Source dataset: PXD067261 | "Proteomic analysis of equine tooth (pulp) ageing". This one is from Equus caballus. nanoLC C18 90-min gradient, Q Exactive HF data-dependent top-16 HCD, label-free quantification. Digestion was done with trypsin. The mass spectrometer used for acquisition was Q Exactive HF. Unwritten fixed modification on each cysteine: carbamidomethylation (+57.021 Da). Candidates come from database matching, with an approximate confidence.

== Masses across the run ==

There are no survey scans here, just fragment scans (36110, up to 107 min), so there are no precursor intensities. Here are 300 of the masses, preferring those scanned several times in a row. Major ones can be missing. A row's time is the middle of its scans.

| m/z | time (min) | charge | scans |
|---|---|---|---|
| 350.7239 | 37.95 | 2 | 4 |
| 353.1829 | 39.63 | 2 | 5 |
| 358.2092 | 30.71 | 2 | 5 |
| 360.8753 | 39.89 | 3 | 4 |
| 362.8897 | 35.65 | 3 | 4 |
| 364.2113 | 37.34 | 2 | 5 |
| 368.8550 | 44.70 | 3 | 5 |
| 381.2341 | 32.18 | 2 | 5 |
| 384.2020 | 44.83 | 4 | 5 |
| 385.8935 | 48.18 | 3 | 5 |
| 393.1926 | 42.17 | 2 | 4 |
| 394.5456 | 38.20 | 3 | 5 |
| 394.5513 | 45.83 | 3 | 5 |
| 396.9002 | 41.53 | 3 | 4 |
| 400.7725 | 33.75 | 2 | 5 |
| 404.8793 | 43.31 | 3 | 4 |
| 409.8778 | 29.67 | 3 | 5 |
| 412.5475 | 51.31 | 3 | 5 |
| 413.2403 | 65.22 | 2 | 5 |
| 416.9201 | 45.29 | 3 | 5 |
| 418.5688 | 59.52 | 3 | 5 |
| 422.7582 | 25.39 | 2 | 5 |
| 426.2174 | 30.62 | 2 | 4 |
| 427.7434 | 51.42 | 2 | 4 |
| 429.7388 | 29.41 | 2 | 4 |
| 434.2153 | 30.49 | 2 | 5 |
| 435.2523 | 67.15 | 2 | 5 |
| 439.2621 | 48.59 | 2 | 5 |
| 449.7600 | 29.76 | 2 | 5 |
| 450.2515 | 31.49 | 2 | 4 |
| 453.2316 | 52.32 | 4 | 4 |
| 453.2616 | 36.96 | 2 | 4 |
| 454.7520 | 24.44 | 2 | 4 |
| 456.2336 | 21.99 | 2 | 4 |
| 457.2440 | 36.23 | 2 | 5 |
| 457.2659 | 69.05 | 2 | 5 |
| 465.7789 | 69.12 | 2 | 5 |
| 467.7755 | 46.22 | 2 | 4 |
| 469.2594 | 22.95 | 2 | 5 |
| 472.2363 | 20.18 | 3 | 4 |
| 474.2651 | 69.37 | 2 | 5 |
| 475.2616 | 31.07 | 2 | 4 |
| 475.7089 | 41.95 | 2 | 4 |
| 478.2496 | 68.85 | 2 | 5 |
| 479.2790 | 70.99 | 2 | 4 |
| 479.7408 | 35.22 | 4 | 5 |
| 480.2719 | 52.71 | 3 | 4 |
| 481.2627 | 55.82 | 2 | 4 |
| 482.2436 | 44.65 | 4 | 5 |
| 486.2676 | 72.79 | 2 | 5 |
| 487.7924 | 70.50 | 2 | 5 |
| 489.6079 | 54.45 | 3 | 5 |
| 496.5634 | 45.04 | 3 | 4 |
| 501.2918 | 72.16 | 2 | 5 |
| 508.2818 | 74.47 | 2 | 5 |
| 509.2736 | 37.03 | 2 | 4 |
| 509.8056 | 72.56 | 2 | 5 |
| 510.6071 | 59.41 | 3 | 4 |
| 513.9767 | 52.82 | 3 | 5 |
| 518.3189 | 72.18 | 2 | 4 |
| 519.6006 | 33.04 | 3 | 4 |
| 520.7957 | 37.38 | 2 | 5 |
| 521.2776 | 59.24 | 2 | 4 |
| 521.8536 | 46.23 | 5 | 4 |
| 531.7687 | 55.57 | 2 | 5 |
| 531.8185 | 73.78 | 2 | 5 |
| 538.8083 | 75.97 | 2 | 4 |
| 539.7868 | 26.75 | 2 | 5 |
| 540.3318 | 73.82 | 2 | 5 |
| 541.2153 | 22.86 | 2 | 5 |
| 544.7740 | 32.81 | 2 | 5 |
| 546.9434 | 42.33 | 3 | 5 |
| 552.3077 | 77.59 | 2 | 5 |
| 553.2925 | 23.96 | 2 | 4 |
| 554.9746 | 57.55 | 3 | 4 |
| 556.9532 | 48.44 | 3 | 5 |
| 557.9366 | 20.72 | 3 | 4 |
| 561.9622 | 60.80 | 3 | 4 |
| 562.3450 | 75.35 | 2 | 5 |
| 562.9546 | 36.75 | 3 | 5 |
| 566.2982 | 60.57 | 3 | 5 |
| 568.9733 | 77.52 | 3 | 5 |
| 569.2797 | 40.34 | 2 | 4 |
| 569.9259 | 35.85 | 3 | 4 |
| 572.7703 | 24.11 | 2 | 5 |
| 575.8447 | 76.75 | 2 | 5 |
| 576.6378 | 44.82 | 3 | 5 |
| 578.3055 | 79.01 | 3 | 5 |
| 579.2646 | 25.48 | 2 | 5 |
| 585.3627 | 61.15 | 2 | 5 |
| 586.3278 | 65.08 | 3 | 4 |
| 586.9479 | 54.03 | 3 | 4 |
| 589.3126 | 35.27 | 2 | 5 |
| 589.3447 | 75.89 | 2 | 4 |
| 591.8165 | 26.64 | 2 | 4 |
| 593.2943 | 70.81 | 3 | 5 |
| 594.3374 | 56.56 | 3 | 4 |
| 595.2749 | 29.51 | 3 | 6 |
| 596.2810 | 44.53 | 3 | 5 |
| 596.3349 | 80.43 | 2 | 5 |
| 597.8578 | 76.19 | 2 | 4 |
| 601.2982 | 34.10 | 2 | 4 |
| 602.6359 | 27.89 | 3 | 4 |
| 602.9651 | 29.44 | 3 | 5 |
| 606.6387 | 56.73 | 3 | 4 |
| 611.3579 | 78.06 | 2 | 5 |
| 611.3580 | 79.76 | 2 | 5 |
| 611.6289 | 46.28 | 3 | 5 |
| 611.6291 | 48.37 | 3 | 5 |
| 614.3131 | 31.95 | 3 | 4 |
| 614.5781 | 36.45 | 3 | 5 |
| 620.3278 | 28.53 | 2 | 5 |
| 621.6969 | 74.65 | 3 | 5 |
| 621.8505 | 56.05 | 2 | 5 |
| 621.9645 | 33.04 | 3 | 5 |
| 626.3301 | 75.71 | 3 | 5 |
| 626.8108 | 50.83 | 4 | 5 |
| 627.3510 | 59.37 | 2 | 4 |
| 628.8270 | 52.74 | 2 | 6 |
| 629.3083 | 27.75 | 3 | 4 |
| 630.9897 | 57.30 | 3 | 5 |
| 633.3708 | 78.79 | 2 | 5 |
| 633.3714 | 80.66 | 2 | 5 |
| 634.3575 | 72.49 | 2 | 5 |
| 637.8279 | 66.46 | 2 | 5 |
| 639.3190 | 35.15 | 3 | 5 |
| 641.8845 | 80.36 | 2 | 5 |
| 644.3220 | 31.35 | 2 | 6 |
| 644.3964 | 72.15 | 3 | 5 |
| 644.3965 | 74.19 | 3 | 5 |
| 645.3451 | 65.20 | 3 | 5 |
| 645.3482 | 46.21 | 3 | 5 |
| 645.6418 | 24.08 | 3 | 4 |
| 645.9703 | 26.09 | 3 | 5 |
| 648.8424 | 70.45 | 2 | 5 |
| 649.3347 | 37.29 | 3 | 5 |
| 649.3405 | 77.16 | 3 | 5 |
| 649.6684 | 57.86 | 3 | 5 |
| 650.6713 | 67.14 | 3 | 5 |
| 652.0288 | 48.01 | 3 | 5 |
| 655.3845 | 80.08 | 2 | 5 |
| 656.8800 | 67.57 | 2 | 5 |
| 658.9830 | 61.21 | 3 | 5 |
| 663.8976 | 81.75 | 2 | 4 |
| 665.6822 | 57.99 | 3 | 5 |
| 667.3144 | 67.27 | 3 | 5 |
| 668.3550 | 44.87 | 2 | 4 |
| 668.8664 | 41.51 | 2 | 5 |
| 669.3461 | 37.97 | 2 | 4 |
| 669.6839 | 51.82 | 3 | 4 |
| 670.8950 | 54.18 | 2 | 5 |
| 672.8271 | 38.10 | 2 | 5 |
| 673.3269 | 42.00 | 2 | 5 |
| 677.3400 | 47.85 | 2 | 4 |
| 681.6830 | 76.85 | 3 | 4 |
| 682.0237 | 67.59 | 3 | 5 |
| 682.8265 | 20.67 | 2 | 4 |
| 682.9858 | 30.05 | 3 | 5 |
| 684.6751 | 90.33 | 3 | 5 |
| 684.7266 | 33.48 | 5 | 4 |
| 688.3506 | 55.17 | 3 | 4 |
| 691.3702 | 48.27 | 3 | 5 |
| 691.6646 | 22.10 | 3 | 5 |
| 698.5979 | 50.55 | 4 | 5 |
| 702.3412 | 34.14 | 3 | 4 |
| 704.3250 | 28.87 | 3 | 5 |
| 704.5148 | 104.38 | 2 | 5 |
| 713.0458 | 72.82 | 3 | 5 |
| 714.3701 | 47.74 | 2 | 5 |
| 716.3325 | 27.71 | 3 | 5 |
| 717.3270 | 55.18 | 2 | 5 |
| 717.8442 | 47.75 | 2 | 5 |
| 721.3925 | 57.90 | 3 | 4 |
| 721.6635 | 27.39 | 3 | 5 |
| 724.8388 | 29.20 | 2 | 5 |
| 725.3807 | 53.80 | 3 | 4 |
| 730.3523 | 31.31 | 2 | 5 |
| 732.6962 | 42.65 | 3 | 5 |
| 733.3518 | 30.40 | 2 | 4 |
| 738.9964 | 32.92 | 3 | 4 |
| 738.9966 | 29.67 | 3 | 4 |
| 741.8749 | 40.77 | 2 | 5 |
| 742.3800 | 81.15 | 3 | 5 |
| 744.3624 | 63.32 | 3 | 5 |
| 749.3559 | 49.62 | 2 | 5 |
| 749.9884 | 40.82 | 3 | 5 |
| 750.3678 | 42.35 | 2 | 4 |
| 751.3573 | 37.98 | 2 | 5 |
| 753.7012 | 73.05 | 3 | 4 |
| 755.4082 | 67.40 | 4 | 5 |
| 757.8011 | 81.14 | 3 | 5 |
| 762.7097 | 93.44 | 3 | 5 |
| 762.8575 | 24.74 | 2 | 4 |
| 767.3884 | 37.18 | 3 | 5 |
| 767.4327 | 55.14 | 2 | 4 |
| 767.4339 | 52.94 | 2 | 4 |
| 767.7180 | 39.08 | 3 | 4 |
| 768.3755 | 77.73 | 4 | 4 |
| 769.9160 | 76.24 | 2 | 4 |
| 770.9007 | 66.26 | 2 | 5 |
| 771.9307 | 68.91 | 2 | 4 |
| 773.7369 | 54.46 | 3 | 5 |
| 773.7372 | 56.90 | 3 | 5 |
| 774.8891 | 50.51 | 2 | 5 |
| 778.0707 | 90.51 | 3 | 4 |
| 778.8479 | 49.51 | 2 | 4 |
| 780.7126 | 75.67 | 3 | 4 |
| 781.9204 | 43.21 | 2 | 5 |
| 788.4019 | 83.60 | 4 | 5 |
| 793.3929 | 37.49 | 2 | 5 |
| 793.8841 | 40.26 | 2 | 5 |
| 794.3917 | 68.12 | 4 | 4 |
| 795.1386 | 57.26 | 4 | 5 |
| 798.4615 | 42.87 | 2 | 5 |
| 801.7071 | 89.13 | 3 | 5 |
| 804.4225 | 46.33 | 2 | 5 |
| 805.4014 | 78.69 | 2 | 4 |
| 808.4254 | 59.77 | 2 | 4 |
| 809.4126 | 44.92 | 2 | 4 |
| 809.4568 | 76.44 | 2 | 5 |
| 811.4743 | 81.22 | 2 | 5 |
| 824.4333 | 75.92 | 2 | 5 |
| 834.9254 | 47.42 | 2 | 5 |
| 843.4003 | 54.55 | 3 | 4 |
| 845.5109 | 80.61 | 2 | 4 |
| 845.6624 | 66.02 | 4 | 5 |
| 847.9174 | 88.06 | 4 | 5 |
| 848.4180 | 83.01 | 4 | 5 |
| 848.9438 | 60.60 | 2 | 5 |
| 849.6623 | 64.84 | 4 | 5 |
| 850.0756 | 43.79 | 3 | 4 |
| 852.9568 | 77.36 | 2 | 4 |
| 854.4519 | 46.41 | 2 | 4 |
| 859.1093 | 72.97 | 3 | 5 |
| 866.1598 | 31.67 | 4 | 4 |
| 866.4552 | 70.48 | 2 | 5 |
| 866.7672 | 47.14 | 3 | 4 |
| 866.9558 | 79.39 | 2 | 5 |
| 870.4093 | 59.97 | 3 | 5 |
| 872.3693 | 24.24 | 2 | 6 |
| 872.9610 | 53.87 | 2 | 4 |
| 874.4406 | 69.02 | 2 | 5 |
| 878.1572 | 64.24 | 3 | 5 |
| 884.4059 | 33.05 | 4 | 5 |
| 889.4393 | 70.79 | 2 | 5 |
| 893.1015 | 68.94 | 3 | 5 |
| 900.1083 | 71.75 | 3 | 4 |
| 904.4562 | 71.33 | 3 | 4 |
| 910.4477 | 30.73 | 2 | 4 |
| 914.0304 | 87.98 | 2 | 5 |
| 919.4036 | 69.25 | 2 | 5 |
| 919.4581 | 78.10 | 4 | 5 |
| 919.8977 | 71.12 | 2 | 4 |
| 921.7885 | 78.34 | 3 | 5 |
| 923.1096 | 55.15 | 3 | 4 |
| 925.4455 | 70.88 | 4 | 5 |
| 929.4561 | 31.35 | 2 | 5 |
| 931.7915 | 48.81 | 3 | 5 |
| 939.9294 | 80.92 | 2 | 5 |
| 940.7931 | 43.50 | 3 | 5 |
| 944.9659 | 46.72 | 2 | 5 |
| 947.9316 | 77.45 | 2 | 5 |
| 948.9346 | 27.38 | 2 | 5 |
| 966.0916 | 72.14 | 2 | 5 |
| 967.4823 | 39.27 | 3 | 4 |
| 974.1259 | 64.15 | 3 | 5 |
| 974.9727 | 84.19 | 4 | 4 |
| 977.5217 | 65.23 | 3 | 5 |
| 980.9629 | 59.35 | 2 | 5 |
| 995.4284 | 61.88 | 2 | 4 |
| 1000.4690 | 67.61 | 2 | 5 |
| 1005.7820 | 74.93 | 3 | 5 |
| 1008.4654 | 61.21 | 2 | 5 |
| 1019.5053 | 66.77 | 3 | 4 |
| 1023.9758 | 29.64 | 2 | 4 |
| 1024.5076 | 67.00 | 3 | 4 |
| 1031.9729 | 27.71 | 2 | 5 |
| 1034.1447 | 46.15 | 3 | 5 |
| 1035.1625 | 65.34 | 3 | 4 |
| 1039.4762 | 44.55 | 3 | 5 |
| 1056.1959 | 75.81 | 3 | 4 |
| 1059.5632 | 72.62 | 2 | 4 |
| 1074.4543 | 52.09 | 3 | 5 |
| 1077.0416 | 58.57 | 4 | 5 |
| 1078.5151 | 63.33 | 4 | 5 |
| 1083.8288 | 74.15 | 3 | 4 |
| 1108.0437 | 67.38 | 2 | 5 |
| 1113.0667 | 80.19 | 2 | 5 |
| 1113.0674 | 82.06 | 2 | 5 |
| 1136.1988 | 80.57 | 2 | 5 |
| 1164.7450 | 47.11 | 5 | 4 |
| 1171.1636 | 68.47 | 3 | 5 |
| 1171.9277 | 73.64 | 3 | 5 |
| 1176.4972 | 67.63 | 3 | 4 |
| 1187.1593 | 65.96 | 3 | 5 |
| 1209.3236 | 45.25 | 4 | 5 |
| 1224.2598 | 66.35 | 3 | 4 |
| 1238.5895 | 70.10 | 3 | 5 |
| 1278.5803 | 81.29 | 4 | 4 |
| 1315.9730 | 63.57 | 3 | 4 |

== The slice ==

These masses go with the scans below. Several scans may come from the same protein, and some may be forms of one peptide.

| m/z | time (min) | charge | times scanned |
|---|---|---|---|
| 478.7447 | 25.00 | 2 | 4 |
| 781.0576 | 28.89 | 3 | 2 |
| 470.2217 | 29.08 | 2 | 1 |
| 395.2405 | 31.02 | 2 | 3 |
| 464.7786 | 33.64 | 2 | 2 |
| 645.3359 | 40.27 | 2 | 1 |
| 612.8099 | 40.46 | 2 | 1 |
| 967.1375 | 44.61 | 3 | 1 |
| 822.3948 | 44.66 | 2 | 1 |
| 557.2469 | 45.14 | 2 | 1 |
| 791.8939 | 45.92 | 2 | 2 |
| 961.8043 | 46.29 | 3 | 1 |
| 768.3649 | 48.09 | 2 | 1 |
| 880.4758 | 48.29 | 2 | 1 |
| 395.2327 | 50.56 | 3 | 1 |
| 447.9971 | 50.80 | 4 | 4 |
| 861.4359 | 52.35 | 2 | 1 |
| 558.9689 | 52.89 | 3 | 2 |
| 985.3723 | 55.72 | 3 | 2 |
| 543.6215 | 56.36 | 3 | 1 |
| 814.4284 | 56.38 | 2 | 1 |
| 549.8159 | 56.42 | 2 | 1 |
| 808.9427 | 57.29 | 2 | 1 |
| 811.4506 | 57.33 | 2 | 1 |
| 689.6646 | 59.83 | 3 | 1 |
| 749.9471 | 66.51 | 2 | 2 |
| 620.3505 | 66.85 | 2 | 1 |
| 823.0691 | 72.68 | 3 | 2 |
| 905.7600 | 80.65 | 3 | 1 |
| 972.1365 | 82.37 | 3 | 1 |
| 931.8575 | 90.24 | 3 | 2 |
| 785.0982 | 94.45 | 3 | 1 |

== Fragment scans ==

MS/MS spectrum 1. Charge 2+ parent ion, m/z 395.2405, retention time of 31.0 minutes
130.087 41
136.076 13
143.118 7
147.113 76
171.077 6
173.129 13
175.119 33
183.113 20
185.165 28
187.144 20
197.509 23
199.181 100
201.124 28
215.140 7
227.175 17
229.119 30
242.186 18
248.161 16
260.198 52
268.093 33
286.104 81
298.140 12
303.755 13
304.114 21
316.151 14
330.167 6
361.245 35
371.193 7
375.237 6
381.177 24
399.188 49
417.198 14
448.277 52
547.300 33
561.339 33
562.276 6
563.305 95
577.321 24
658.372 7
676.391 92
Ions assigned:
* 147.113 = y1 +K
* 260.198 = y2 +L
* 361.245 = y3 +T
* 448.277 = y4 +S
* 563.305 = y5 +D
* 676.391 = y6 +L
* 227.175 = b2 +IL
* 130.087 = y1-NH3
* 242.186 = y2-H2O
* 658.372 = y6-H2O
* 199.181 = a2
* 187.144 = internal TL-CO
* 201.124 = internal LD-CO
* 215.140 = internal TL
* 229.119 = internal LD
* 286.104 = internal DST-H2O
* 298.140 = internal LDS-H2O
* 304.114 = internal DST
* 316.151 = internal LDS
* 417.198 = internal LDST
Likeliest peptide: ILDSTLK
How sure: 98%
From: Vitamin D-binding protein (GC, F6T0P6)

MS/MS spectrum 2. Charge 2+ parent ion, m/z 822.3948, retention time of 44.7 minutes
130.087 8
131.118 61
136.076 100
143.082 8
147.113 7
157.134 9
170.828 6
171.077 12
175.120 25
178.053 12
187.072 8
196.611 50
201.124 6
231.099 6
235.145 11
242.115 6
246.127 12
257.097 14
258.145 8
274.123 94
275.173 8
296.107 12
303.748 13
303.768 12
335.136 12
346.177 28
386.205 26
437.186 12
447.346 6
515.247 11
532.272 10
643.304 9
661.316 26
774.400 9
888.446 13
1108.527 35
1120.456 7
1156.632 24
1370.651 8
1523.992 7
Ions assigned:
* 147.113 = y1 +K
* 275.173 = y2 +Q
* 532.272 = y4 +QE
* 661.316 = y5 +E
* 774.400 = y6 +I
* 888.446 = y7 +N
* 1108.527 = y9 +GY
* 1370.651 = y11 +YV
* 274.123 = b2 +LC
* 437.186 = b3 +Y
* 130.087 = y1-NH3
* 258.145 = y2-NH3
* 386.205 = y3-H2O
* 515.247 = y4-NH3
* 643.304 = y5-H2O
* 246.127 = a2
* 335.136 = internal GYN
* 136.076 = Imm-Y
Likeliest peptide: LCYVGYNIEQEQK
How sure: 99%
From: Actin-related protein 2 (ACTR2, F6WM79)

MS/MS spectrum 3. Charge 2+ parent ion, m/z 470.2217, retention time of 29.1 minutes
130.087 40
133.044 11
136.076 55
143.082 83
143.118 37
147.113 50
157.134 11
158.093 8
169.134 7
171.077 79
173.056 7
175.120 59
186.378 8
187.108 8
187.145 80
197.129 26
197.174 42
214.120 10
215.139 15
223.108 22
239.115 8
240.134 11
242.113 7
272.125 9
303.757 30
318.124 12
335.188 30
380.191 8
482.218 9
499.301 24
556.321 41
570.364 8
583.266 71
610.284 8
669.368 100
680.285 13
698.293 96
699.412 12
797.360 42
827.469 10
Ions assigned:
* 175.120 = y1 +R
* 482.218 = y3 +FC
* 583.266 = y4 +T
* 698.293 = y5 +D
* 797.360 = y6 +V
* 143.082 = b2 +AA
* 158.093 = y1-NH3
* 318.124 = y2-NH3
* 680.285 = y5-H2O
* 133.044 = Imm-C(cam)
Likeliest peptide: AAVDTFCR
How sure: 99%
From: MHC class II antigen (ELA-DRB, Q9BDB6)

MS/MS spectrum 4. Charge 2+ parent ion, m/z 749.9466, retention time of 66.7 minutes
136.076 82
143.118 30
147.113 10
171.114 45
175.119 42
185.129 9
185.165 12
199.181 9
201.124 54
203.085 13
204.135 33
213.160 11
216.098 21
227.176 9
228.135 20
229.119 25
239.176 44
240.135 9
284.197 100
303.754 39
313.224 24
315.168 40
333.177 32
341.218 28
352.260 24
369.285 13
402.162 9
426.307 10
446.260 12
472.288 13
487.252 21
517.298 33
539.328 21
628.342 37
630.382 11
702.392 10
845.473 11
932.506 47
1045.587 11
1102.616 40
Ions assigned:
* 147.113 = y1 +K
* 204.135 = y2 +G
* 333.177 = y3 +E
* 446.260 = y4 +I
* 517.298 = y5 +A
* 630.382 = y6 +L
* 845.473 = y8 +NT
* 932.506 = y9 +S
* 1045.587 = y10 +L
* 1102.616 = y11 +G
* 171.114 = b2 +LG
* 284.197 = b3 +L
* 315.168 = y3-H2O
* 143.118 = a2
* 185.129 = internal LA
* 199.181 = internal LL-CO
* 201.124 = internal LS
* 216.098 = internal NT
* 227.176 = internal LL
* 341.218 = internal GLLG
Likeliest peptide: LGLLGLSNTLAIEGK
How sure: 99%
From: Peroxisomal multifunctional enzyme type 2 (HSD17B4, A0A3Q2LE65)

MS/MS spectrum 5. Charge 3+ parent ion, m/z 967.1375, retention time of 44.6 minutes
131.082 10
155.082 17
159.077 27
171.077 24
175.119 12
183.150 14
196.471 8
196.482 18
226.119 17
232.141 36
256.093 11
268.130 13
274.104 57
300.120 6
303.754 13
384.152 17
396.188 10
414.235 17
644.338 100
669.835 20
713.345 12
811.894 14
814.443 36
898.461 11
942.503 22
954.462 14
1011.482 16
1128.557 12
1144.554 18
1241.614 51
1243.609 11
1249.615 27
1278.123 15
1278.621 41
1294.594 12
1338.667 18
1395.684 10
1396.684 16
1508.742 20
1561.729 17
Ions assigned:
* 175.119 = y1 +R
* 232.141 = y2 +G
* 644.338 = y6
* 814.443 = y8 +GL
* 942.503 = y9 +Q
* 1128.557 = y11 +GE
* 1241.614 = y12 +P[+15.9949]
* 1338.667 = y13 +P
* 669.835 = y13++
* 1395.684 = y14 +G
* 1508.742 = y15 +P[+15.9949]
* 1144.554 = y23++
* 1249.615 = y25++ +PL
* 1278.123 = y26++ +G
* 159.077 = b2 +TG
* 274.104 = b3 +D
* 954.462 = b10
* 1011.482 = b11 +G
* 1278.621 = b14 +PP[+15.9949]G
* 1561.729 = b17 +P[+15.9949]P[+15.9949]G
* 256.093 = b3-H2O
* 384.152 = b5-H2O
* 131.082 = a2
* 155.082 = internal GP
* 171.077 = internal P[+15.9949]G
* 226.119 = internal AGP
* 268.130 = internal GPP[+15.9949]
* 300.120 = internal P[+15.9949]GE
* 1396.684 = y14 M+1
Likeliest peptide: TGDAGPLGERGPP[+15.9949]GP[+15.9949]P[+15.9949]GPP[+15.9949]GEQGLP[+15.9949]GLEGR
How sure: 45%
Next best: TGDAGPLGERGP[+15.9949]P[+15.9949]GPP[+15.9949]GPP[+15.9949]GEQGLP[+15.9949]GLEGR (25%); other (30%)
The fragments leave the site open.
From: Collagen type V alpha 3 chain (COL5A3, A0A9L0S3F4), if the peptide is right

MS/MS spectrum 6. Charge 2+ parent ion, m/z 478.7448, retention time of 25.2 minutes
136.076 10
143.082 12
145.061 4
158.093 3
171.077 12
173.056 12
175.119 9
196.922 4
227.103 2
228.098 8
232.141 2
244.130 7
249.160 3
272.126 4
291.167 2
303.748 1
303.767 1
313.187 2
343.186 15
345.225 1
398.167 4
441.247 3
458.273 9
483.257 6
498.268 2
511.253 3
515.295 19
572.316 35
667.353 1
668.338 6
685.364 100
Ions assigned:
* 175.119 = y1 +R
* 232.141 = y2 +G
* 685.364 = y7
* 343.186 = y7++
* 143.082 = b2 +AA
* 272.126 = b3 +E
* 158.093 = y1-NH3
* 667.353 = y7-H2O
* 244.130 = a3
Likeliest peptide: AAEAEVPGGR
How sure: 95%
From: Family with sequence similarity 117 member A (FAM117A, A0A5F5PTZ5)

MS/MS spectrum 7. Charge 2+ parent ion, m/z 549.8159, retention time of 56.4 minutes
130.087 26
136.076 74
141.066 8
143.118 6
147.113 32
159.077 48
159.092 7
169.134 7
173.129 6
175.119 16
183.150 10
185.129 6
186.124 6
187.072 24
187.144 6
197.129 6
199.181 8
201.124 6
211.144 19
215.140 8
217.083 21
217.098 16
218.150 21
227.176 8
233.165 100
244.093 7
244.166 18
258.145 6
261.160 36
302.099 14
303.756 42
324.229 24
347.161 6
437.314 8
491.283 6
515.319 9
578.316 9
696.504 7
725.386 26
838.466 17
Ions assigned:
* 147.113 = y1 +K
* 218.150 = y2 +A
* 491.283 = y5 +SSV
* 578.316 = y6 +S
* 725.386 = y7 +F
* 838.466 = y8 +L
* 261.160 = b2 +FL
* 130.087 = y1-NH3
* 201.124 = y2-NH3
* 233.165 = a2
* 258.145 = internal SVA
Likeliest peptide: FLLFSSSVAK
How sure: 99%
From: Prealbumin-like fold domain-containing protein (LOC100053583, A0A3Q2HBL8)

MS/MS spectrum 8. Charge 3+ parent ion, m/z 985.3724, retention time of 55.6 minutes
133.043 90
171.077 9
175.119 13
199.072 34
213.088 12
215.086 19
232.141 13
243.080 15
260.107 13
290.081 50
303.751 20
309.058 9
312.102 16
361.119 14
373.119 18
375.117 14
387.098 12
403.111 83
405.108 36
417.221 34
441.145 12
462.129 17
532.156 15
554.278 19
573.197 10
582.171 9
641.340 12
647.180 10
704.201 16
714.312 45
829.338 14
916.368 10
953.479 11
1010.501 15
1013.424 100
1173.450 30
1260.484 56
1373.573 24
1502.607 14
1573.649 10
Ions assigned: none made
Likeliest peptide: unknown

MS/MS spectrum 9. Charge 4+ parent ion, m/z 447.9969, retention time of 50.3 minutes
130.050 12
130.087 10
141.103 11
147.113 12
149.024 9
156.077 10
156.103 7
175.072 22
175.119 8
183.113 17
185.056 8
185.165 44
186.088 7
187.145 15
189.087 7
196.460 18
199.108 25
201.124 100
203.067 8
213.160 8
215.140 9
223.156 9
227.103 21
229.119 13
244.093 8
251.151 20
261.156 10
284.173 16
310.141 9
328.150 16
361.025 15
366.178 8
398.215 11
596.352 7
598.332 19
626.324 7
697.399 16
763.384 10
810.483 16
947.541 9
Ions assigned:
* 147.113 = y1 +K
* 284.173 = y2 +H
* 598.332 = y6
* 697.399 = y7 +V
* 810.483 = y8 +L
* 947.541 = y9 +H
* 213.160 = b2 +VL
* 130.087 = y1-NH3
* 185.165 = a2
Likeliest peptide: VLDSEGQLHLVGSGLHK
How sure: 90%
From: EMILIN-1 (EMILIN1, A0A9L0SFM0)

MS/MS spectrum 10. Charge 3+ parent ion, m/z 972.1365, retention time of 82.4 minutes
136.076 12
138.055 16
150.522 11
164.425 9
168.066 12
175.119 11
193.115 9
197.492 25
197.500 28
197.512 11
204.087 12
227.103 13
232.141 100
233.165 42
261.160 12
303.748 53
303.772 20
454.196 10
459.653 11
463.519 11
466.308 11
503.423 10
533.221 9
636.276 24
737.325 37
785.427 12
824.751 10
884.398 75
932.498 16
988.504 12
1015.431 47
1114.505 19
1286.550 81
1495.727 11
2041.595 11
Ions assigned:
* 175.119 = y1 +R
* 232.141 = y2 +G
* 636.276 = y6
* 737.325 = y7 +T
* 884.398 = y8 +F
* 1015.431 = y9 +M
* 1114.505 = y10 +V
* 1286.550 = y12 +GD
* 261.160 = b2 +LF
* 233.165 = a2
* 227.103 = internal PE
Likeliest peptide: LFENQLTGPESIANIGDVMFTGTMDGR via the M+1 peak
How sure: 85%
Next best: other (15%)
From: Adipocyte plasma membrane-associated protein (APMAP, F7CSZ7)

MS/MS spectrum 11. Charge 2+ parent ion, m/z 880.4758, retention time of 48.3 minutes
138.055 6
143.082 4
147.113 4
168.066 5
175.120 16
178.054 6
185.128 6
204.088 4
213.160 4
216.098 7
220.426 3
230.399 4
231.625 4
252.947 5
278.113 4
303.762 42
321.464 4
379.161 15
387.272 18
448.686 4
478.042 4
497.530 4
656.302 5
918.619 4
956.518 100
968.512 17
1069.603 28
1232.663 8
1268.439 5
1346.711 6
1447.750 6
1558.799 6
Ions assigned:
* 175.120 = y1 +R
* 387.272 = y3 +VL
* 956.518 = y8
* 1069.603 = y9 +I
* 1232.663 = y10 +Y
* 1346.711 = y11 +N
* 1447.750 = y12 +T
* 185.128 = b2 +IA
* 1558.799 = y13-NH3
* 213.160 = internal VL
* 216.098 = internal TN
* 278.113 = internal NY
* 379.161 = internal TNY
Likeliest peptide: IAQTNYIPTQQDVLR
How sure: 99%
From: a variant or close relative of Guanine nucleotide-binding protein G(i) subunit alpha-2 (GNAI2, A0A9L0TJ76)

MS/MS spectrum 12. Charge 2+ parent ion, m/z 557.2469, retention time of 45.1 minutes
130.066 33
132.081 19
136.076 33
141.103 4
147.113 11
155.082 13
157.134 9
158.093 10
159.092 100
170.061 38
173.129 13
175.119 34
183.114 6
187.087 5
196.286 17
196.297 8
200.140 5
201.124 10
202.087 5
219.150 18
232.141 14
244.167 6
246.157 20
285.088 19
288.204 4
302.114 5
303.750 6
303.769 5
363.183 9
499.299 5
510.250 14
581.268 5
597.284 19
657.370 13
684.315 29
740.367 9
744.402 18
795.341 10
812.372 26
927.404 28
Ions assigned:
* 175.119 = y1 +R
* 232.141 = y2 +G
* 363.183 = y3 +M
* 510.250 = y4 +F
* 597.284 = y5 +S
* 684.315 = y6 +S
* 812.372 = y7 +Q
* 927.404 = y8 +D
* 302.114 = b2 +WD
* 158.093 = y1-NH3
* 795.341 = y7-NH3
* 159.092 = Imm-W
Likeliest peptide: WDQSSFMGR
How sure: 99%
From: Sidoreflexin (SFXN3, A0A3Q2LUC2)

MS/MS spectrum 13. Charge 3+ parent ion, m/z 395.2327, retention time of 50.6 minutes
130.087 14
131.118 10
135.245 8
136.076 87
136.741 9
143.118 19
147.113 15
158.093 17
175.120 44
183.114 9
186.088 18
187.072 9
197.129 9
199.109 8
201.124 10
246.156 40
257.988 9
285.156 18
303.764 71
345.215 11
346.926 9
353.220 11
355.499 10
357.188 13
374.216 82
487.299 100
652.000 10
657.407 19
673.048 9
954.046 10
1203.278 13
Ions assigned:
* 175.120 = y1 +R
* 246.156 = y2 +A
* 374.216 = y3 +Q
* 487.299 = y4 +L
* 657.407 = y6 +GL
* 285.156 = b3 +VGQ
* 158.093 = y1-NH3
* 357.188 = y3-NH3
* 186.088 = internal GQ
* 187.072 = internal EG
Likeliest peptide: VGQLEGLLQAR
How sure: 99%
From: EMILIN-1 (EMILIN1, A0A9L0SFM0)

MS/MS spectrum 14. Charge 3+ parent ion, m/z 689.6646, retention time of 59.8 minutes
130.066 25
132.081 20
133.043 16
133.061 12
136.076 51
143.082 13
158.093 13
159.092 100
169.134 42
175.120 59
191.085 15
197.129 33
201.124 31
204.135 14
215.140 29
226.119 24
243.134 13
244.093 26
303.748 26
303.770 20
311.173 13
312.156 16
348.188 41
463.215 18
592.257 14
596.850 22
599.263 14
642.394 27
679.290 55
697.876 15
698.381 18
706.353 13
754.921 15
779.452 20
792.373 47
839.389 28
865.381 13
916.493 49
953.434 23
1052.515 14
Ions assigned:
* 204.135 = y2 +GK
* 348.188 = y4 +GS
* 463.215 = y5 +D
* 592.257 = y6 +E
* 679.290 = y7 +S
* 792.373 = y8 +L
* 243.134 = b2 +EL
* 312.156 = b3-H2O
* 215.140 = a2
* 599.263 = internal PQCNV
* 133.043 = Imm-C(cam)
Likeliest peptide: ELSPQCNVSFLLSEDGSGK
How sure: 90%
From: hexokinase (HK1, A0A5F5PLX4)

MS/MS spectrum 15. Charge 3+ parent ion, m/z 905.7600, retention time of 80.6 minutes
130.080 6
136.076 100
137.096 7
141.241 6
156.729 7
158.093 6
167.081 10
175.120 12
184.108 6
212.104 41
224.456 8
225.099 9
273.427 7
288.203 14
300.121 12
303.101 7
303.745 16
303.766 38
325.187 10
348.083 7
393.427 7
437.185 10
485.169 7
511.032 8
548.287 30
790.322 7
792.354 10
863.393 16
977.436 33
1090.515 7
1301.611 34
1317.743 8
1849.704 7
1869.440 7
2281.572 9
Ions assigned:
* 175.120 = y1 +R
* 288.203 = y2 +L
* 548.287 = y4 +ME
* 792.354 = y6 +ED
* 863.393 = y7 +A
* 977.436 = y8 +N
* 1090.515 = y9 +I
* 1301.611 = y11 +PN
* 158.093 = y1-NH3
* 184.108 = internal PN-CO
* 212.104 = internal PN
* 325.187 = internal PNI
* 437.185 = internal LCY
* 136.076 = Imm-Y
Likeliest peptide: VGEDADLLCYLYPNINAEDMELR via the M+2 peak
How sure: 90%
From: Ig-like domain-containing protein (LOC100061707, A0A3Q2GX00)

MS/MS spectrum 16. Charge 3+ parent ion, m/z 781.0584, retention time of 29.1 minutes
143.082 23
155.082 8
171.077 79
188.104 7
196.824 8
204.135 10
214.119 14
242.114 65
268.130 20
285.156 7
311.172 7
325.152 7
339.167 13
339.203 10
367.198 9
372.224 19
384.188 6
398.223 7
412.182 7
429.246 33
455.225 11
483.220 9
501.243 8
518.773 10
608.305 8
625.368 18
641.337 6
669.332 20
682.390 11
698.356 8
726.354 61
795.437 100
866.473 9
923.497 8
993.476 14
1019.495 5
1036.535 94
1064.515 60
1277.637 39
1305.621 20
Ions assigned: none made
Likeliest peptide: unassigned

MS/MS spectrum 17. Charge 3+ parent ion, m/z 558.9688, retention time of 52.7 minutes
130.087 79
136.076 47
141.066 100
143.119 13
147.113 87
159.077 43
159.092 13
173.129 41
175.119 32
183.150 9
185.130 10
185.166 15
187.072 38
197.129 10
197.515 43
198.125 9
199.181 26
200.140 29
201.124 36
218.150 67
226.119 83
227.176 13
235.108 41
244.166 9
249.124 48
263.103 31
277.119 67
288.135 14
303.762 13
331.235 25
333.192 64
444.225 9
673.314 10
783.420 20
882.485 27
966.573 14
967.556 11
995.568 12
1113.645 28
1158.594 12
Ions assigned:
* 147.113 = y1 +K
* 218.150 = y2 +A
* 331.235 = y3 +L
* 966.573 = y9
* 1113.645 = y10 +F
* 187.072 = b2 +AD
* 130.087 = y1-NH3
* 200.140 = y2-H2O
* 201.124 = y2-NH3
* 159.077 = a2
Likeliest peptide: ADFEVFGPREPVLAK
How sure: 90%
From: Ig-like domain-containing protein (LOC100061707, A0A3Q2GX00)

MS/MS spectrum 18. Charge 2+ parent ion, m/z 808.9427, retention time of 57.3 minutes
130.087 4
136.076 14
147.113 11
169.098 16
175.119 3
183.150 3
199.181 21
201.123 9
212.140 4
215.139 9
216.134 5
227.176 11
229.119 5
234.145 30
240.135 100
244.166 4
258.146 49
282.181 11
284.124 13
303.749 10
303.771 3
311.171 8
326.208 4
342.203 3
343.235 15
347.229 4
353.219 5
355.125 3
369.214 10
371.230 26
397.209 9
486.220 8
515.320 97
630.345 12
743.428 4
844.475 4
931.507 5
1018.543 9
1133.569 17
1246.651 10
Ions assigned:
* 147.113 = y1 +K
* 234.145 = y2 +S
* 347.229 = y3 +I
* 515.320 = y5 +PA
* 630.345 = y6 +D
* 743.428 = y7 +I
* 844.475 = y8 +T
* 931.507 = y9 +S
* 1018.543 = y10 +S
* 1133.569 = y11 +D
* 1246.651 = y12 +I
* 258.146 = b3 +GSL
* 371.230 = b4 +L
* 130.087 = y1-NH3
* 216.134 = y2-H2O
* 240.135 = b3-H2O
* 353.219 = b4-H2O
* 343.235 = a4
* 169.098 = internal PA
* 199.181 = internal LL-CO
* 201.123 = internal SL
* 215.139 = internal TI
* 227.176 = internal LL
* 229.119 = internal ID
* 282.181 = internal PAI
* 284.124 = internal DPA
* 342.203 = internal LID
* 369.214 = internal PAIS
* 397.209 = internal IDPA
Likeliest peptide: GSLLIDSSTIDPAISK
How sure: 99%
From: 3-hydroxyisobutyrate dehydrogenase (HIBADH, F6XXT9)

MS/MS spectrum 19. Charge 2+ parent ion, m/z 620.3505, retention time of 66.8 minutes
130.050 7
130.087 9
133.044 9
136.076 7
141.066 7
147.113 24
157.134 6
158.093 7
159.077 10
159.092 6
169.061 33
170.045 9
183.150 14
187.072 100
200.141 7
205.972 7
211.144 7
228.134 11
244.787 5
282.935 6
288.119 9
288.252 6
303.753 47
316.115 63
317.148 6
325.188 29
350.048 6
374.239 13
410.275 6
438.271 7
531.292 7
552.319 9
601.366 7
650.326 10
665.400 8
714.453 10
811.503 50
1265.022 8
Ions assigned:
* 147.113 = y1 +K
* 374.239 = y3 +NI
* 601.366 = y5 +NI
* 714.453 = y6 +L
* 811.503 = y7 +P
* 130.050 = b1 +[+42.0106]-S
* 187.072 = b2 +G
* 316.115 = b3 +E
* 130.087 = y1-NH3
* 169.061 = b2-H2O
* 159.077 = a2
* 288.119 = a3
* 183.150 = internal LP-CO
* 200.141 = internal LN-CO
* 211.144 = internal LP
* 228.134 = internal LN
* 325.188 = internal PLN
* 438.271 = internal LPLN
* 552.319 = internal PLNIN
* 665.400 = internal PLNINI
Likeliest peptide: [+42.0106]-SGELPLNINIK
How sure: 99%
From: Sidoreflexin (SFXN1, A0A9L0R0H0)

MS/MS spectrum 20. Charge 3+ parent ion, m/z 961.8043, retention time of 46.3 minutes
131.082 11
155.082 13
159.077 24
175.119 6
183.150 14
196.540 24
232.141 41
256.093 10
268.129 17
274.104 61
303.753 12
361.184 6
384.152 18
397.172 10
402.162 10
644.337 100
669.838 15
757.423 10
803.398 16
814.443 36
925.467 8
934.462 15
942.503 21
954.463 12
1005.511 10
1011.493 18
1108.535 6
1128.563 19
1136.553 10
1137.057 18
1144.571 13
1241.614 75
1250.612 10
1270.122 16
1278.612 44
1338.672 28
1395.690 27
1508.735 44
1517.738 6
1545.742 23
Ions assigned:
* 175.119 = y1 +R
* 232.141 = y2 +G
* 361.184 = y3 +E
* 644.337 = y6 +P[+15.9949]GL
* 757.423 = y7 +L
* 814.443 = y8 +G
* 942.503 = y9 +Q
* 1128.563 = y11 +GE
* 1241.614 = y12 +P[+15.9949]
* 1338.672 = y13 +P
* 669.838 = y13++
* 1395.690 = y14 +G
* 1508.735 = y15 +P[+15.9949]
* 803.398 = y16++ +P
* 1136.553 = y23++
* 1270.122 = y26++ +GPL
* 159.077 = b2 +TG
* 274.104 = b3 +D
* 402.162 = b5 +AG
* 954.463 = b10
* 1011.493 = b11 +G
* 1108.535 = b12 +P
* 1278.612 = b14 +P[+15.9949]G
* 1545.742 = b17 +PP[+15.9949]G
* 925.467 = y9-NH3
* 256.093 = b3-H2O
* 384.152 = b5-H2O
* 131.082 = a2
* 1250.612 = a14
* 1517.738 = a17
* 155.082 = internal GP
* 268.129 = internal GPP[+15.9949]
* 397.172 = internal PP[+15.9949]GE
* 1137.057 = y23++ M+1
Likeliest peptide: TGDAGPLGERGPP[+15.9949]GPP[+15.9949]GPP[+15.9949]GEQGLP[+15.9949]GLEGR
How sure: 70%
Next best: other (30%)
From: Collagen type V alpha 3 chain (COL5A3, A0A9L0S3F4), if the peptide is right

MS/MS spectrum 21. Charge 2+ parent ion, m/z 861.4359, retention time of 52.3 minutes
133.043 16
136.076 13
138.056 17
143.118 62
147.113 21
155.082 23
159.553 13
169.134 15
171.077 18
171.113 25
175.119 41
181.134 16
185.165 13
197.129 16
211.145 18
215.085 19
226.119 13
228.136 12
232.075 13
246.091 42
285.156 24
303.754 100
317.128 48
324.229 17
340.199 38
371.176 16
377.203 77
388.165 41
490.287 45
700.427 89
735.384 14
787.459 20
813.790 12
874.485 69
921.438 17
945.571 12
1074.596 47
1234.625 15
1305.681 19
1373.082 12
Ions assigned:
* 147.113 = y1 +K
* 377.203 = y3 +TE
* 490.287 = y4 +L
* 700.427 = y6 +PL
* 787.459 = y7 +S
* 874.485 = y8 +S
* 1074.596 = y10 +SI
* 1234.625 = y11 +C
* 1305.681 = y12 +A
* 171.113 = b2 +AV
* 228.136 = b3 +G
* 285.156 = b4 +G
* 143.118 = a2
* 211.145 = internal PL
* 232.075 = internal AC
* 246.091 = internal GGM
* 317.128 = internal GGMA
* 324.229 = internal PLL
* 133.043 = Imm-C(cam)
Likeliest peptide: AVGGMACSISSPLLTEK via the M+1 peak
How sure: 99%
From: Ig-like domain-containing protein (LOC100061707, A0A3Q2GX00)

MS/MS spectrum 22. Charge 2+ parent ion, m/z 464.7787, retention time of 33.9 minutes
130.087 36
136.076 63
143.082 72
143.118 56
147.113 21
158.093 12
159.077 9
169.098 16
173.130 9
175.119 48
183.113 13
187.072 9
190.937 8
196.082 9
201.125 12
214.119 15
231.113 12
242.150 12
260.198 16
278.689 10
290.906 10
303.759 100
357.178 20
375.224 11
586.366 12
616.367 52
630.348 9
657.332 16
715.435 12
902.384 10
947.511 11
Ions assigned:
* 147.113 = y1 +K
* 260.198 = y2 +L
* 375.224 = y3 +D
* 616.367 = y5 +IQ
* 715.435 = y6 +V
* 143.082 = b2 +AA
* 214.119 = b3 +A
* 130.087 = y1-NH3
* 242.150 = internal AAV
* 357.178 = internal IQD
Likeliest peptide: AAAVIQDLK
How sure: 99%
From: Early endosome antigen 1 (EEA1, A0A3Q2IC79)

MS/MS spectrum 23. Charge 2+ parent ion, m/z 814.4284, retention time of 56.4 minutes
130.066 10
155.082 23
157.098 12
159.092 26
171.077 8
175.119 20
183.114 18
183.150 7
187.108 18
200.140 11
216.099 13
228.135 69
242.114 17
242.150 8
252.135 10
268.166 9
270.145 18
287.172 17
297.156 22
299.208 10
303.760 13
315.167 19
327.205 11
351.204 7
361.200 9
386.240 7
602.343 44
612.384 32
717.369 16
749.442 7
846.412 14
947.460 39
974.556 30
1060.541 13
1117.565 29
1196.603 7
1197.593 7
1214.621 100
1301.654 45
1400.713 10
Ions assigned:
* 175.119 = y1 +R
* 361.200 = y2 +W
* 602.343 = y4 +QL
* 717.369 = y5 +D
* 846.412 = y6 +E
* 947.460 = y7 +T
* 1060.541 = y8 +L
* 1117.565 = y9 +G
* 1214.621 = y10 +P
* 1301.654 = y11 +S
* 1400.713 = y12 +V
* 228.135 = b3 +AGV
* 327.205 = b4 +V
* 1196.603 = y10-H2O
* 1197.593 = y10-NH3
* 200.140 = a3
* 299.208 = a4
* 155.082 = internal PG
* 157.098 = internal GV
* 187.108 = internal VS
* 242.114 = internal SPG
* 242.150 = internal QL
* 268.166 = internal PGL
* 159.092 = Imm-W
Likeliest peptide: AGVVSPGLTEDQLWR
How sure: 99%
From: Sidoreflexin (SFXN3, A0A3Q2LUC2)

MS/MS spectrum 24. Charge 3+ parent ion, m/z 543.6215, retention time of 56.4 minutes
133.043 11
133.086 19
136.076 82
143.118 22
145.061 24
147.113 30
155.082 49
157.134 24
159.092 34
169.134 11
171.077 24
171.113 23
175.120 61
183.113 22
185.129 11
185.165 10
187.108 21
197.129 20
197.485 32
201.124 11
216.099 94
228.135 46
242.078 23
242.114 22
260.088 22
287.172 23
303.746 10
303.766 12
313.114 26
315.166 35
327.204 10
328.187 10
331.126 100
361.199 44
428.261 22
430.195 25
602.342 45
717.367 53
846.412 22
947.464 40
Ions assigned:
* 175.120 = y1 +R
* 361.199 = y2 +W
* 602.342 = y4 +QL
* 717.367 = y5 +D
* 846.412 = y6 +E
* 947.464 = y7 +T
* 228.135 = b3 +AGV
* 327.204 = b4 +V
* 242.114 = internal SPG
* 159.092 = Imm-W
Likeliest peptide: AGVVSPGLTEDQLWR via the M+1 peak
How sure: 99%
From: Sidoreflexin (SFXN3, A0A3Q2LUC2)

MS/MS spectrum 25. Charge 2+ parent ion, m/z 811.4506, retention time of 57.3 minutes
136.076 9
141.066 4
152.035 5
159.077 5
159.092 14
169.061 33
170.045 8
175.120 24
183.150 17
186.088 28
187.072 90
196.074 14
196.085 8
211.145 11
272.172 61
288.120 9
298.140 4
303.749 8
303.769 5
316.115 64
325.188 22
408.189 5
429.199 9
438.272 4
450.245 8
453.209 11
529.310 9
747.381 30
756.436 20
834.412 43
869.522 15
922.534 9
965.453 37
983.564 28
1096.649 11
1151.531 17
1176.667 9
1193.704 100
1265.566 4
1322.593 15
Against scan 19, the neutral mass is about 382.20 Da heavier. The peaks in common include that scan's b2 and b3. Shifted by that mass: that scan's y1 to 529.310 (y4 here), y3 to 756.436 (y6 here), y5 to 983.564 (y8 here), y6 to 1096.649 (y9 here), y7 to 1193.704 (y10 here).
Ions assigned:
* 175.120 = y1 +R
* 272.172 = y2 +P
* 529.310 = y4 +KE
* 756.436 = y6 +NI
* 869.522 = y7 +I
* 983.564 = y8 +N
* 1096.649 = y9 +L
* 1193.704 = y10 +P
* 187.072 = b2 +[+42.0106]-SG
* 316.115 = b3 +E
* 429.199 = b4 +L
* 1176.667 = y10-NH3
* 169.061 = b2-H2O
* 159.077 = a2
* 288.120 = a3
* 183.150 = internal LP-CO
* 211.145 = internal LP
* 325.188 = internal PLN
* 438.272 = internal LPLN
Likeliest peptide: [+42.0106]-SGELPLNINIKEPR
How sure: 99%
From: Sidoreflexin (SFXN1, A0A9L0R0H0)
Likely also present: GQLGNWMSPAEFQR (2+), giving b2 186.088, y3 450.245, y6 747.381, y7 834.412, y8 965.453, y9 1151.531, y11 1322.593

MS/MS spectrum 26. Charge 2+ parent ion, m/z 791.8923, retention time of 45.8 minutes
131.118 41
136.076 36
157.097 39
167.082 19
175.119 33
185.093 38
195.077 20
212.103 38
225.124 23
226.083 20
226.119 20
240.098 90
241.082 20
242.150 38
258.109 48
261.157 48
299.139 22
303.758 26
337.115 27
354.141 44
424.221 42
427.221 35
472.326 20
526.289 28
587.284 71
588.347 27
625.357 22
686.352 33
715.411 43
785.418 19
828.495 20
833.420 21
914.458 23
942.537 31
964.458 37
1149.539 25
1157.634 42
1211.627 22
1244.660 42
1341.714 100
Ions assigned:
* 261.157 = y2 +NK
* 424.221 = y3 +Y
* 587.284 = y4 +Y
* 686.352 = y5 +V
* 785.418 = y6 +V
* 914.458 = y7 +E
* 1211.627 = y10 +PSL
* 258.109 = b2 +EQ
* 240.098 = b2-H2O
* 241.082 = b2-NH3
* 354.141 = b3-H2O
* 427.221 = internal PSLE
* 526.289 = internal PSLEV
* 625.357 = internal PSLEVV
* 136.076 = Imm-Y
Likeliest peptide: EQNPSLEVVYYNK
How sure: 99%
From: Sidoreflexin (SFXN3, A0A3Q2LUC2)

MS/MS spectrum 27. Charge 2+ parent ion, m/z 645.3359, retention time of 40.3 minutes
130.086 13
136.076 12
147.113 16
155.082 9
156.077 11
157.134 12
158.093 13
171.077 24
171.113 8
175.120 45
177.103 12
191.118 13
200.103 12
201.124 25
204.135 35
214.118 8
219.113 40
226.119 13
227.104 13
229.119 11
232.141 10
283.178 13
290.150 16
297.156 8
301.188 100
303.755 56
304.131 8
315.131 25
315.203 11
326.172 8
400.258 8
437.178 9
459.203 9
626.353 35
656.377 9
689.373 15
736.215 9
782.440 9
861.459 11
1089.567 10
Ions assigned:
* 147.113 = y1 +K
* 204.135 = y2 +G
* 301.188 = y3 +P
* 400.258 = y4 +V
* 626.353 = y6 +PE
* 782.440 = y8 +GV
* 219.113 = b2 +FA
* 290.150 = b3 +A
* 130.086 = y1-NH3
* 283.178 = y3-H2O
* 191.118 = a2
* 214.118 = internal AAA
* 304.131 = internal M[+15.9949]GV
* 326.172 = internal VPE
Likeliest peptide: FAAAM[+15.9949]GVPEVPGK
How sure: 99%
From: Isoaspartyl peptidase/L-asparaginase (LOC100146450, A0A9L0SR30)

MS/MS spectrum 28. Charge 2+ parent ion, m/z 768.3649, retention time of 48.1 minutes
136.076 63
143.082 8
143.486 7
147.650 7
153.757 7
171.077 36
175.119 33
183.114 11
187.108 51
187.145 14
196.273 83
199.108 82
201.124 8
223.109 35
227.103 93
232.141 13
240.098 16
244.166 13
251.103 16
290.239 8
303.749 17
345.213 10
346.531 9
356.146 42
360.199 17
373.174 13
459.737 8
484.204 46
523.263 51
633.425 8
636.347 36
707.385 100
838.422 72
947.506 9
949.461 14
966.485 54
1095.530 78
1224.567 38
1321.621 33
Ions assigned:
* 175.119 = y1 +R
* 232.141 = y2 +G
* 360.199 = y3 +Q
* 523.263 = y4 +Y
* 636.347 = y5 +L
* 707.385 = y6 +A
* 838.422 = y7 +M
* 966.485 = y8 +Q
* 1095.530 = y9 +E
* 1224.567 = y10 +E
* 1321.621 = y11 +P
* 949.461 = y8-NH3
* 187.108 = a2
* 199.108 = internal PE-CO
* 227.103 = internal PE
* 356.146 = internal PEE
* 484.204 = internal PEEQ
* 136.076 = Imm-Y
Likeliest peptide: DVPEEQMALYQGR
How sure: 99%
From: Ig-like domain-containing protein (LOC100061707, A0A3Q2GX00)

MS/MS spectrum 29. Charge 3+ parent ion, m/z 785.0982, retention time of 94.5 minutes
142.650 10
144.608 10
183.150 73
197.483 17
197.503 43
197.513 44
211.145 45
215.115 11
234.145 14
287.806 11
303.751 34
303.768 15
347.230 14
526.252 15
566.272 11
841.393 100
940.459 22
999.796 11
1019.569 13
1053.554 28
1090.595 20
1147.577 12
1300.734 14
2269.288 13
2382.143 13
Ions assigned:
* 234.145 = y2 +SK
* 347.230 = y3 +L
* 1019.569 = y9
* 1090.595 = y10 +A
* 1300.734 = y12 +PL
* 841.393 = b8
* 940.459 = b9 +V
* 1053.554 = b10 +L
* 526.252 = internal PLAED
Likeliest peptide: VPTADLEDVLPLAEDITTILSK
How sure: 90%
From: Vitamin D-binding protein (GC, F6T0P6)

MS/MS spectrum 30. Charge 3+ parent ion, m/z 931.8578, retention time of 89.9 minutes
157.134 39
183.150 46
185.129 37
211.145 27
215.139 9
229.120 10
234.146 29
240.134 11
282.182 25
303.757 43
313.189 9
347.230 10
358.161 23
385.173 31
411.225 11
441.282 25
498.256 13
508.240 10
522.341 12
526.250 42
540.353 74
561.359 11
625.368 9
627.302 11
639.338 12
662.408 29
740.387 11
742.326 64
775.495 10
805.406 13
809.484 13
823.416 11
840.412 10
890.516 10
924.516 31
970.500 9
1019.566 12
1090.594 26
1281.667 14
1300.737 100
Relative to scan 29, the neutral mass is about 440.28 Da heavier. The peaks in common include that scan's y2, y3, y9, y10 and y12. Shifted by that mass: that scan's b8 to 1281.667 (b12 here).
Ions assigned:
* 234.146 = y2 +SK
* 347.230 = y3 +L
* 561.359 = y5 +TI
* 662.408 = y6 +T
* 775.495 = y7 +I
* 890.516 = y8 +D
* 1019.566 = y9 +E
* 1090.594 = y10 +A
* 1300.737 = y12 +PL
* 185.129 = b2 +LA
* 313.189 = b3 +Q
* 441.282 = b4 +K
* 540.353 = b5 +V
* 809.484 = b8 +PTA
* 924.516 = b9 +D
* 1281.667 = b12 +LED
* 522.341 = b5-H2O
* 157.134 = a2
* 183.150 = internal LP-CO
* 211.145 = internal LP
* 215.139 = internal IT
* 229.120 = internal DL
* 282.182 = internal PLA
* 358.161 = internal DLE
* 385.173 = internal PTAD
* 411.225 = internal PLAE
* 498.256 = internal PTADL
* 526.250 = internal PLAED
* 627.302 = internal PTADLE
* 639.338 = internal PLAEDI
Likeliest peptide: LAQKVPTADLEDVLPLAEDITTILSK
How sure: 99%
From: Vitamin D-binding protein (GC, F6T0P6)

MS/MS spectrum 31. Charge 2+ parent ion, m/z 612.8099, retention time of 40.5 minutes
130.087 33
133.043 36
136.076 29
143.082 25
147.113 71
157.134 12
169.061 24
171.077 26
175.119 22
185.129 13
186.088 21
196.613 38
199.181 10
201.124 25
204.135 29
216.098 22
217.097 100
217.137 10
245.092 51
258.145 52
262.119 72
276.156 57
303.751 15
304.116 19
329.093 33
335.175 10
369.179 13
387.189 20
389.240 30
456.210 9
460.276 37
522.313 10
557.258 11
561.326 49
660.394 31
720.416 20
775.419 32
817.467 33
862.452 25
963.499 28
Ions assigned:
* 147.113 = y1 +K
* 276.156 = y2 +E
* 389.240 = y3 +I
* 460.276 = y4 +A
* 561.326 = y5 +T
* 660.394 = y6 +V
* 775.419 = y7 +D
* 862.452 = y8 +S
* 963.499 = y9 +T
* 262.119 = b2 +FN
* 130.087 = y1-NH3
* 258.145 = y2-H2O
* 245.092 = b2-NH3
* 335.175 = a3
* 157.134 = internal AI-CO
* 185.129 = internal AI
* 201.124 = internal VT
* 216.098 = internal NT
* 304.116 = internal TSD
* 387.189 = internal DVTA
Likeliest peptide: FNTSDVTAIEK
How sure: 99%
From: hexokinase (HK1, A0A5F5PLX4)

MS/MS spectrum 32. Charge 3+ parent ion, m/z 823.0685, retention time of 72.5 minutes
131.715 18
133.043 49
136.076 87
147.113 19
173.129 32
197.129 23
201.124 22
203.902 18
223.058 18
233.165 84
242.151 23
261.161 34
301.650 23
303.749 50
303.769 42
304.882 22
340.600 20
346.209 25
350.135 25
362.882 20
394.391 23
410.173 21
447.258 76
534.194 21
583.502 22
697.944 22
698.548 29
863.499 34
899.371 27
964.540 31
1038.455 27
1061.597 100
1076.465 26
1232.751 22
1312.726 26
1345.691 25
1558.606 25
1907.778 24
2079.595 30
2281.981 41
Ions assigned:
* 147.113 = y1 +K
* 346.209 = y3 +AQ
* 447.258 = y4 +T
* 863.499 = y8
* 964.540 = y9 +T
* 1061.597 = y10 +P
* 261.161 = b2 +FI
* 899.371 = b8
* 233.165 = a2
* 350.135 = internal YEG
* 133.043 = Imm-C(cam)
* 136.076 = Imm-Y
Likeliest peptide: FIYEGSSDFSCLPTFGVITAQK
How sure: 90%
From: Peroxisomal multifunctional enzyme type 2 (HSD17B4, A0A3Q2LE65)

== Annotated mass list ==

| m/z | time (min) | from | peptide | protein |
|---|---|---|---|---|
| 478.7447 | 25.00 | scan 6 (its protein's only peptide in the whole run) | AAEAEVPGGR | FAM117A (rests on one peptide) |
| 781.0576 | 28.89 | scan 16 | unlabelled | - |
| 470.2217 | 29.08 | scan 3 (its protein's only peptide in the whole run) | AAVDTFCR | ELA-DRB (rests on one peptide) |
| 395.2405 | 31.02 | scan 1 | ILDSTLK | Vitamin D-binding protein (F6T0P6) |
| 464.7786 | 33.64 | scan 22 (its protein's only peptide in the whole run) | AAAVIQDLK | EEA1 (rests on one peptide) |
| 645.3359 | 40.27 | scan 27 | FAAAM[+15.9949]GVPEVPGK | Isoaspartyl peptidase/L-asparaginase (A0A9L0SR30) |
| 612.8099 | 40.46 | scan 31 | FNTSDVTAIEK | HK1 |
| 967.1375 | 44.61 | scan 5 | TGDAGPLGERGPP[+15.9949]GP[+15.9949]P[+15.9949]GPP[+15.9949]GEQGLP[+15.9949]GLEGR (only a guess) | COL5A3, if the peptide is right |
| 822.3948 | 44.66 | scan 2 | LCYVGYNIEQEQK | ACTR2 |
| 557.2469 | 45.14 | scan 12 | WDQSSFMGR | SFXN3 |
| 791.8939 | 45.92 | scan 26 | EQNPSLEVVYYNK | SFXN3 |
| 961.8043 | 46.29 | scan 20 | TGDAGPLGERGPP[+15.9949]GPP[+15.9949]GPP[+15.9949]GEQGLP[+15.9949]GLEGR (uncertain) | COL5A3, if the peptide is right |
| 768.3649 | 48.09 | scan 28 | DVPEEQMALYQGR | Ig-like domain-containing protein (A0A3Q2GX00) |
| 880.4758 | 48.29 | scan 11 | IAQTNYIPTQQDVLR | a variant or close relative of GNAI2 |
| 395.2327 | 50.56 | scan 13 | VGQLEGLLQAR | EMILIN1 |
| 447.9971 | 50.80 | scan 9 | VLDSEGQLHLVGSGLHK | EMILIN1 |
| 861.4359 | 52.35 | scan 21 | AVGGMACSISSPLLTEK via the M+1 peak | Ig-like domain-containing protein (A0A3Q2GX00) |
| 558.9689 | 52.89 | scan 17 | ADFEVFGPREPVLAK | Ig-like domain-containing protein (A0A3Q2GX00) |
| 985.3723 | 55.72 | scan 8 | unlabelled | - |
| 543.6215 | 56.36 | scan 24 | AGVVSPGLTEDQLWR via the M+1 peak | SFXN3 |
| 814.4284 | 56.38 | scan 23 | AGVVSPGLTEDQLWR | SFXN3 |
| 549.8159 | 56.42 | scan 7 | FLLFSSSVAK | Prealbumin-like fold domain-containing protein (A0A3Q2HBL8) |
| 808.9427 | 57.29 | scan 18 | GSLLIDSSTIDPAISK | HIBADH |
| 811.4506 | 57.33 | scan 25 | [+42.0106]-SGELPLNINIKEPR | SFXN1 |
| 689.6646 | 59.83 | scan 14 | ELSPQCNVSFLLSEDGSGK | HK1 |
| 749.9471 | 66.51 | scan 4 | LGLLGLSNTLAIEGK | HSD17B4 |
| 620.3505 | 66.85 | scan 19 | [+42.0106]-SGELPLNINIK | SFXN1 |
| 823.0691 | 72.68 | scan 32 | FIYEGSSDFSCLPTFGVITAQK | HSD17B4 |
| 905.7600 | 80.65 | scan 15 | VGEDADLLCYLYPNINAEDMELR via the M+2 peak | Ig-like domain-containing protein (A0A3Q2GX00) |
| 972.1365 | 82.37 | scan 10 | LFENQLTGPESIANIGDVMFTGTMDGR via the M+1 peak | APMAP |
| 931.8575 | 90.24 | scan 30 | LAQKVPTADLEDVLPLAEDITTILSK | Vitamin D-binding protein (F6T0P6) |
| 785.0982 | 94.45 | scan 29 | VPTADLEDVLPLAEDITTILSK | Vitamin D-binding protein (F6T0P6) |

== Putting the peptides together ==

- Scans 1, 29 and 30: 3 peptides of Vitamin D-binding protein (GC, F6T0P6). These scans cover residues 253-278 and 378-384 of its 488 residues.
- Scans 4 and 32: 2 peptides of Peroxisomal multifunctional enzyme type 2 (HSD17B4, A0A3Q2LE65). These scans cover residues 284-298 and 478-499 of its 826 residues.
- Scans 9 and 13: 2 peptides of EMILIN-1 (EMILIN1, A0A9L0SFM0). These scans cover residues 510-526 and 573-583 of its 1028 residues.
- Scans 12, 23, 24 and 26: 3 peptides of Sidoreflexin (SFXN3, A0A3Q2LUC2). These scans cover residues 48-56, 88-102 and 340-352 of its 354 residues.
- Scans 14 and 31: 2 peptides of hexokinase (HK1, A0A5F5PLX4). These scans cover residues 355-365 and 902-920 of its 936 residues.
- Scans 15, 17, 21 and 28: 4 peptides of Ig-like domain-containing protein (LOC100061707, A0A3Q2GX00). These scans cover residues 35-72, 90-102 and 220-236 of its 283 residues.
- Scans 19 and 25: 2 peptides of Sidoreflexin (SFXN1, A0A9L0R0H0). These scans cover residues 2-15 of its 324 residues.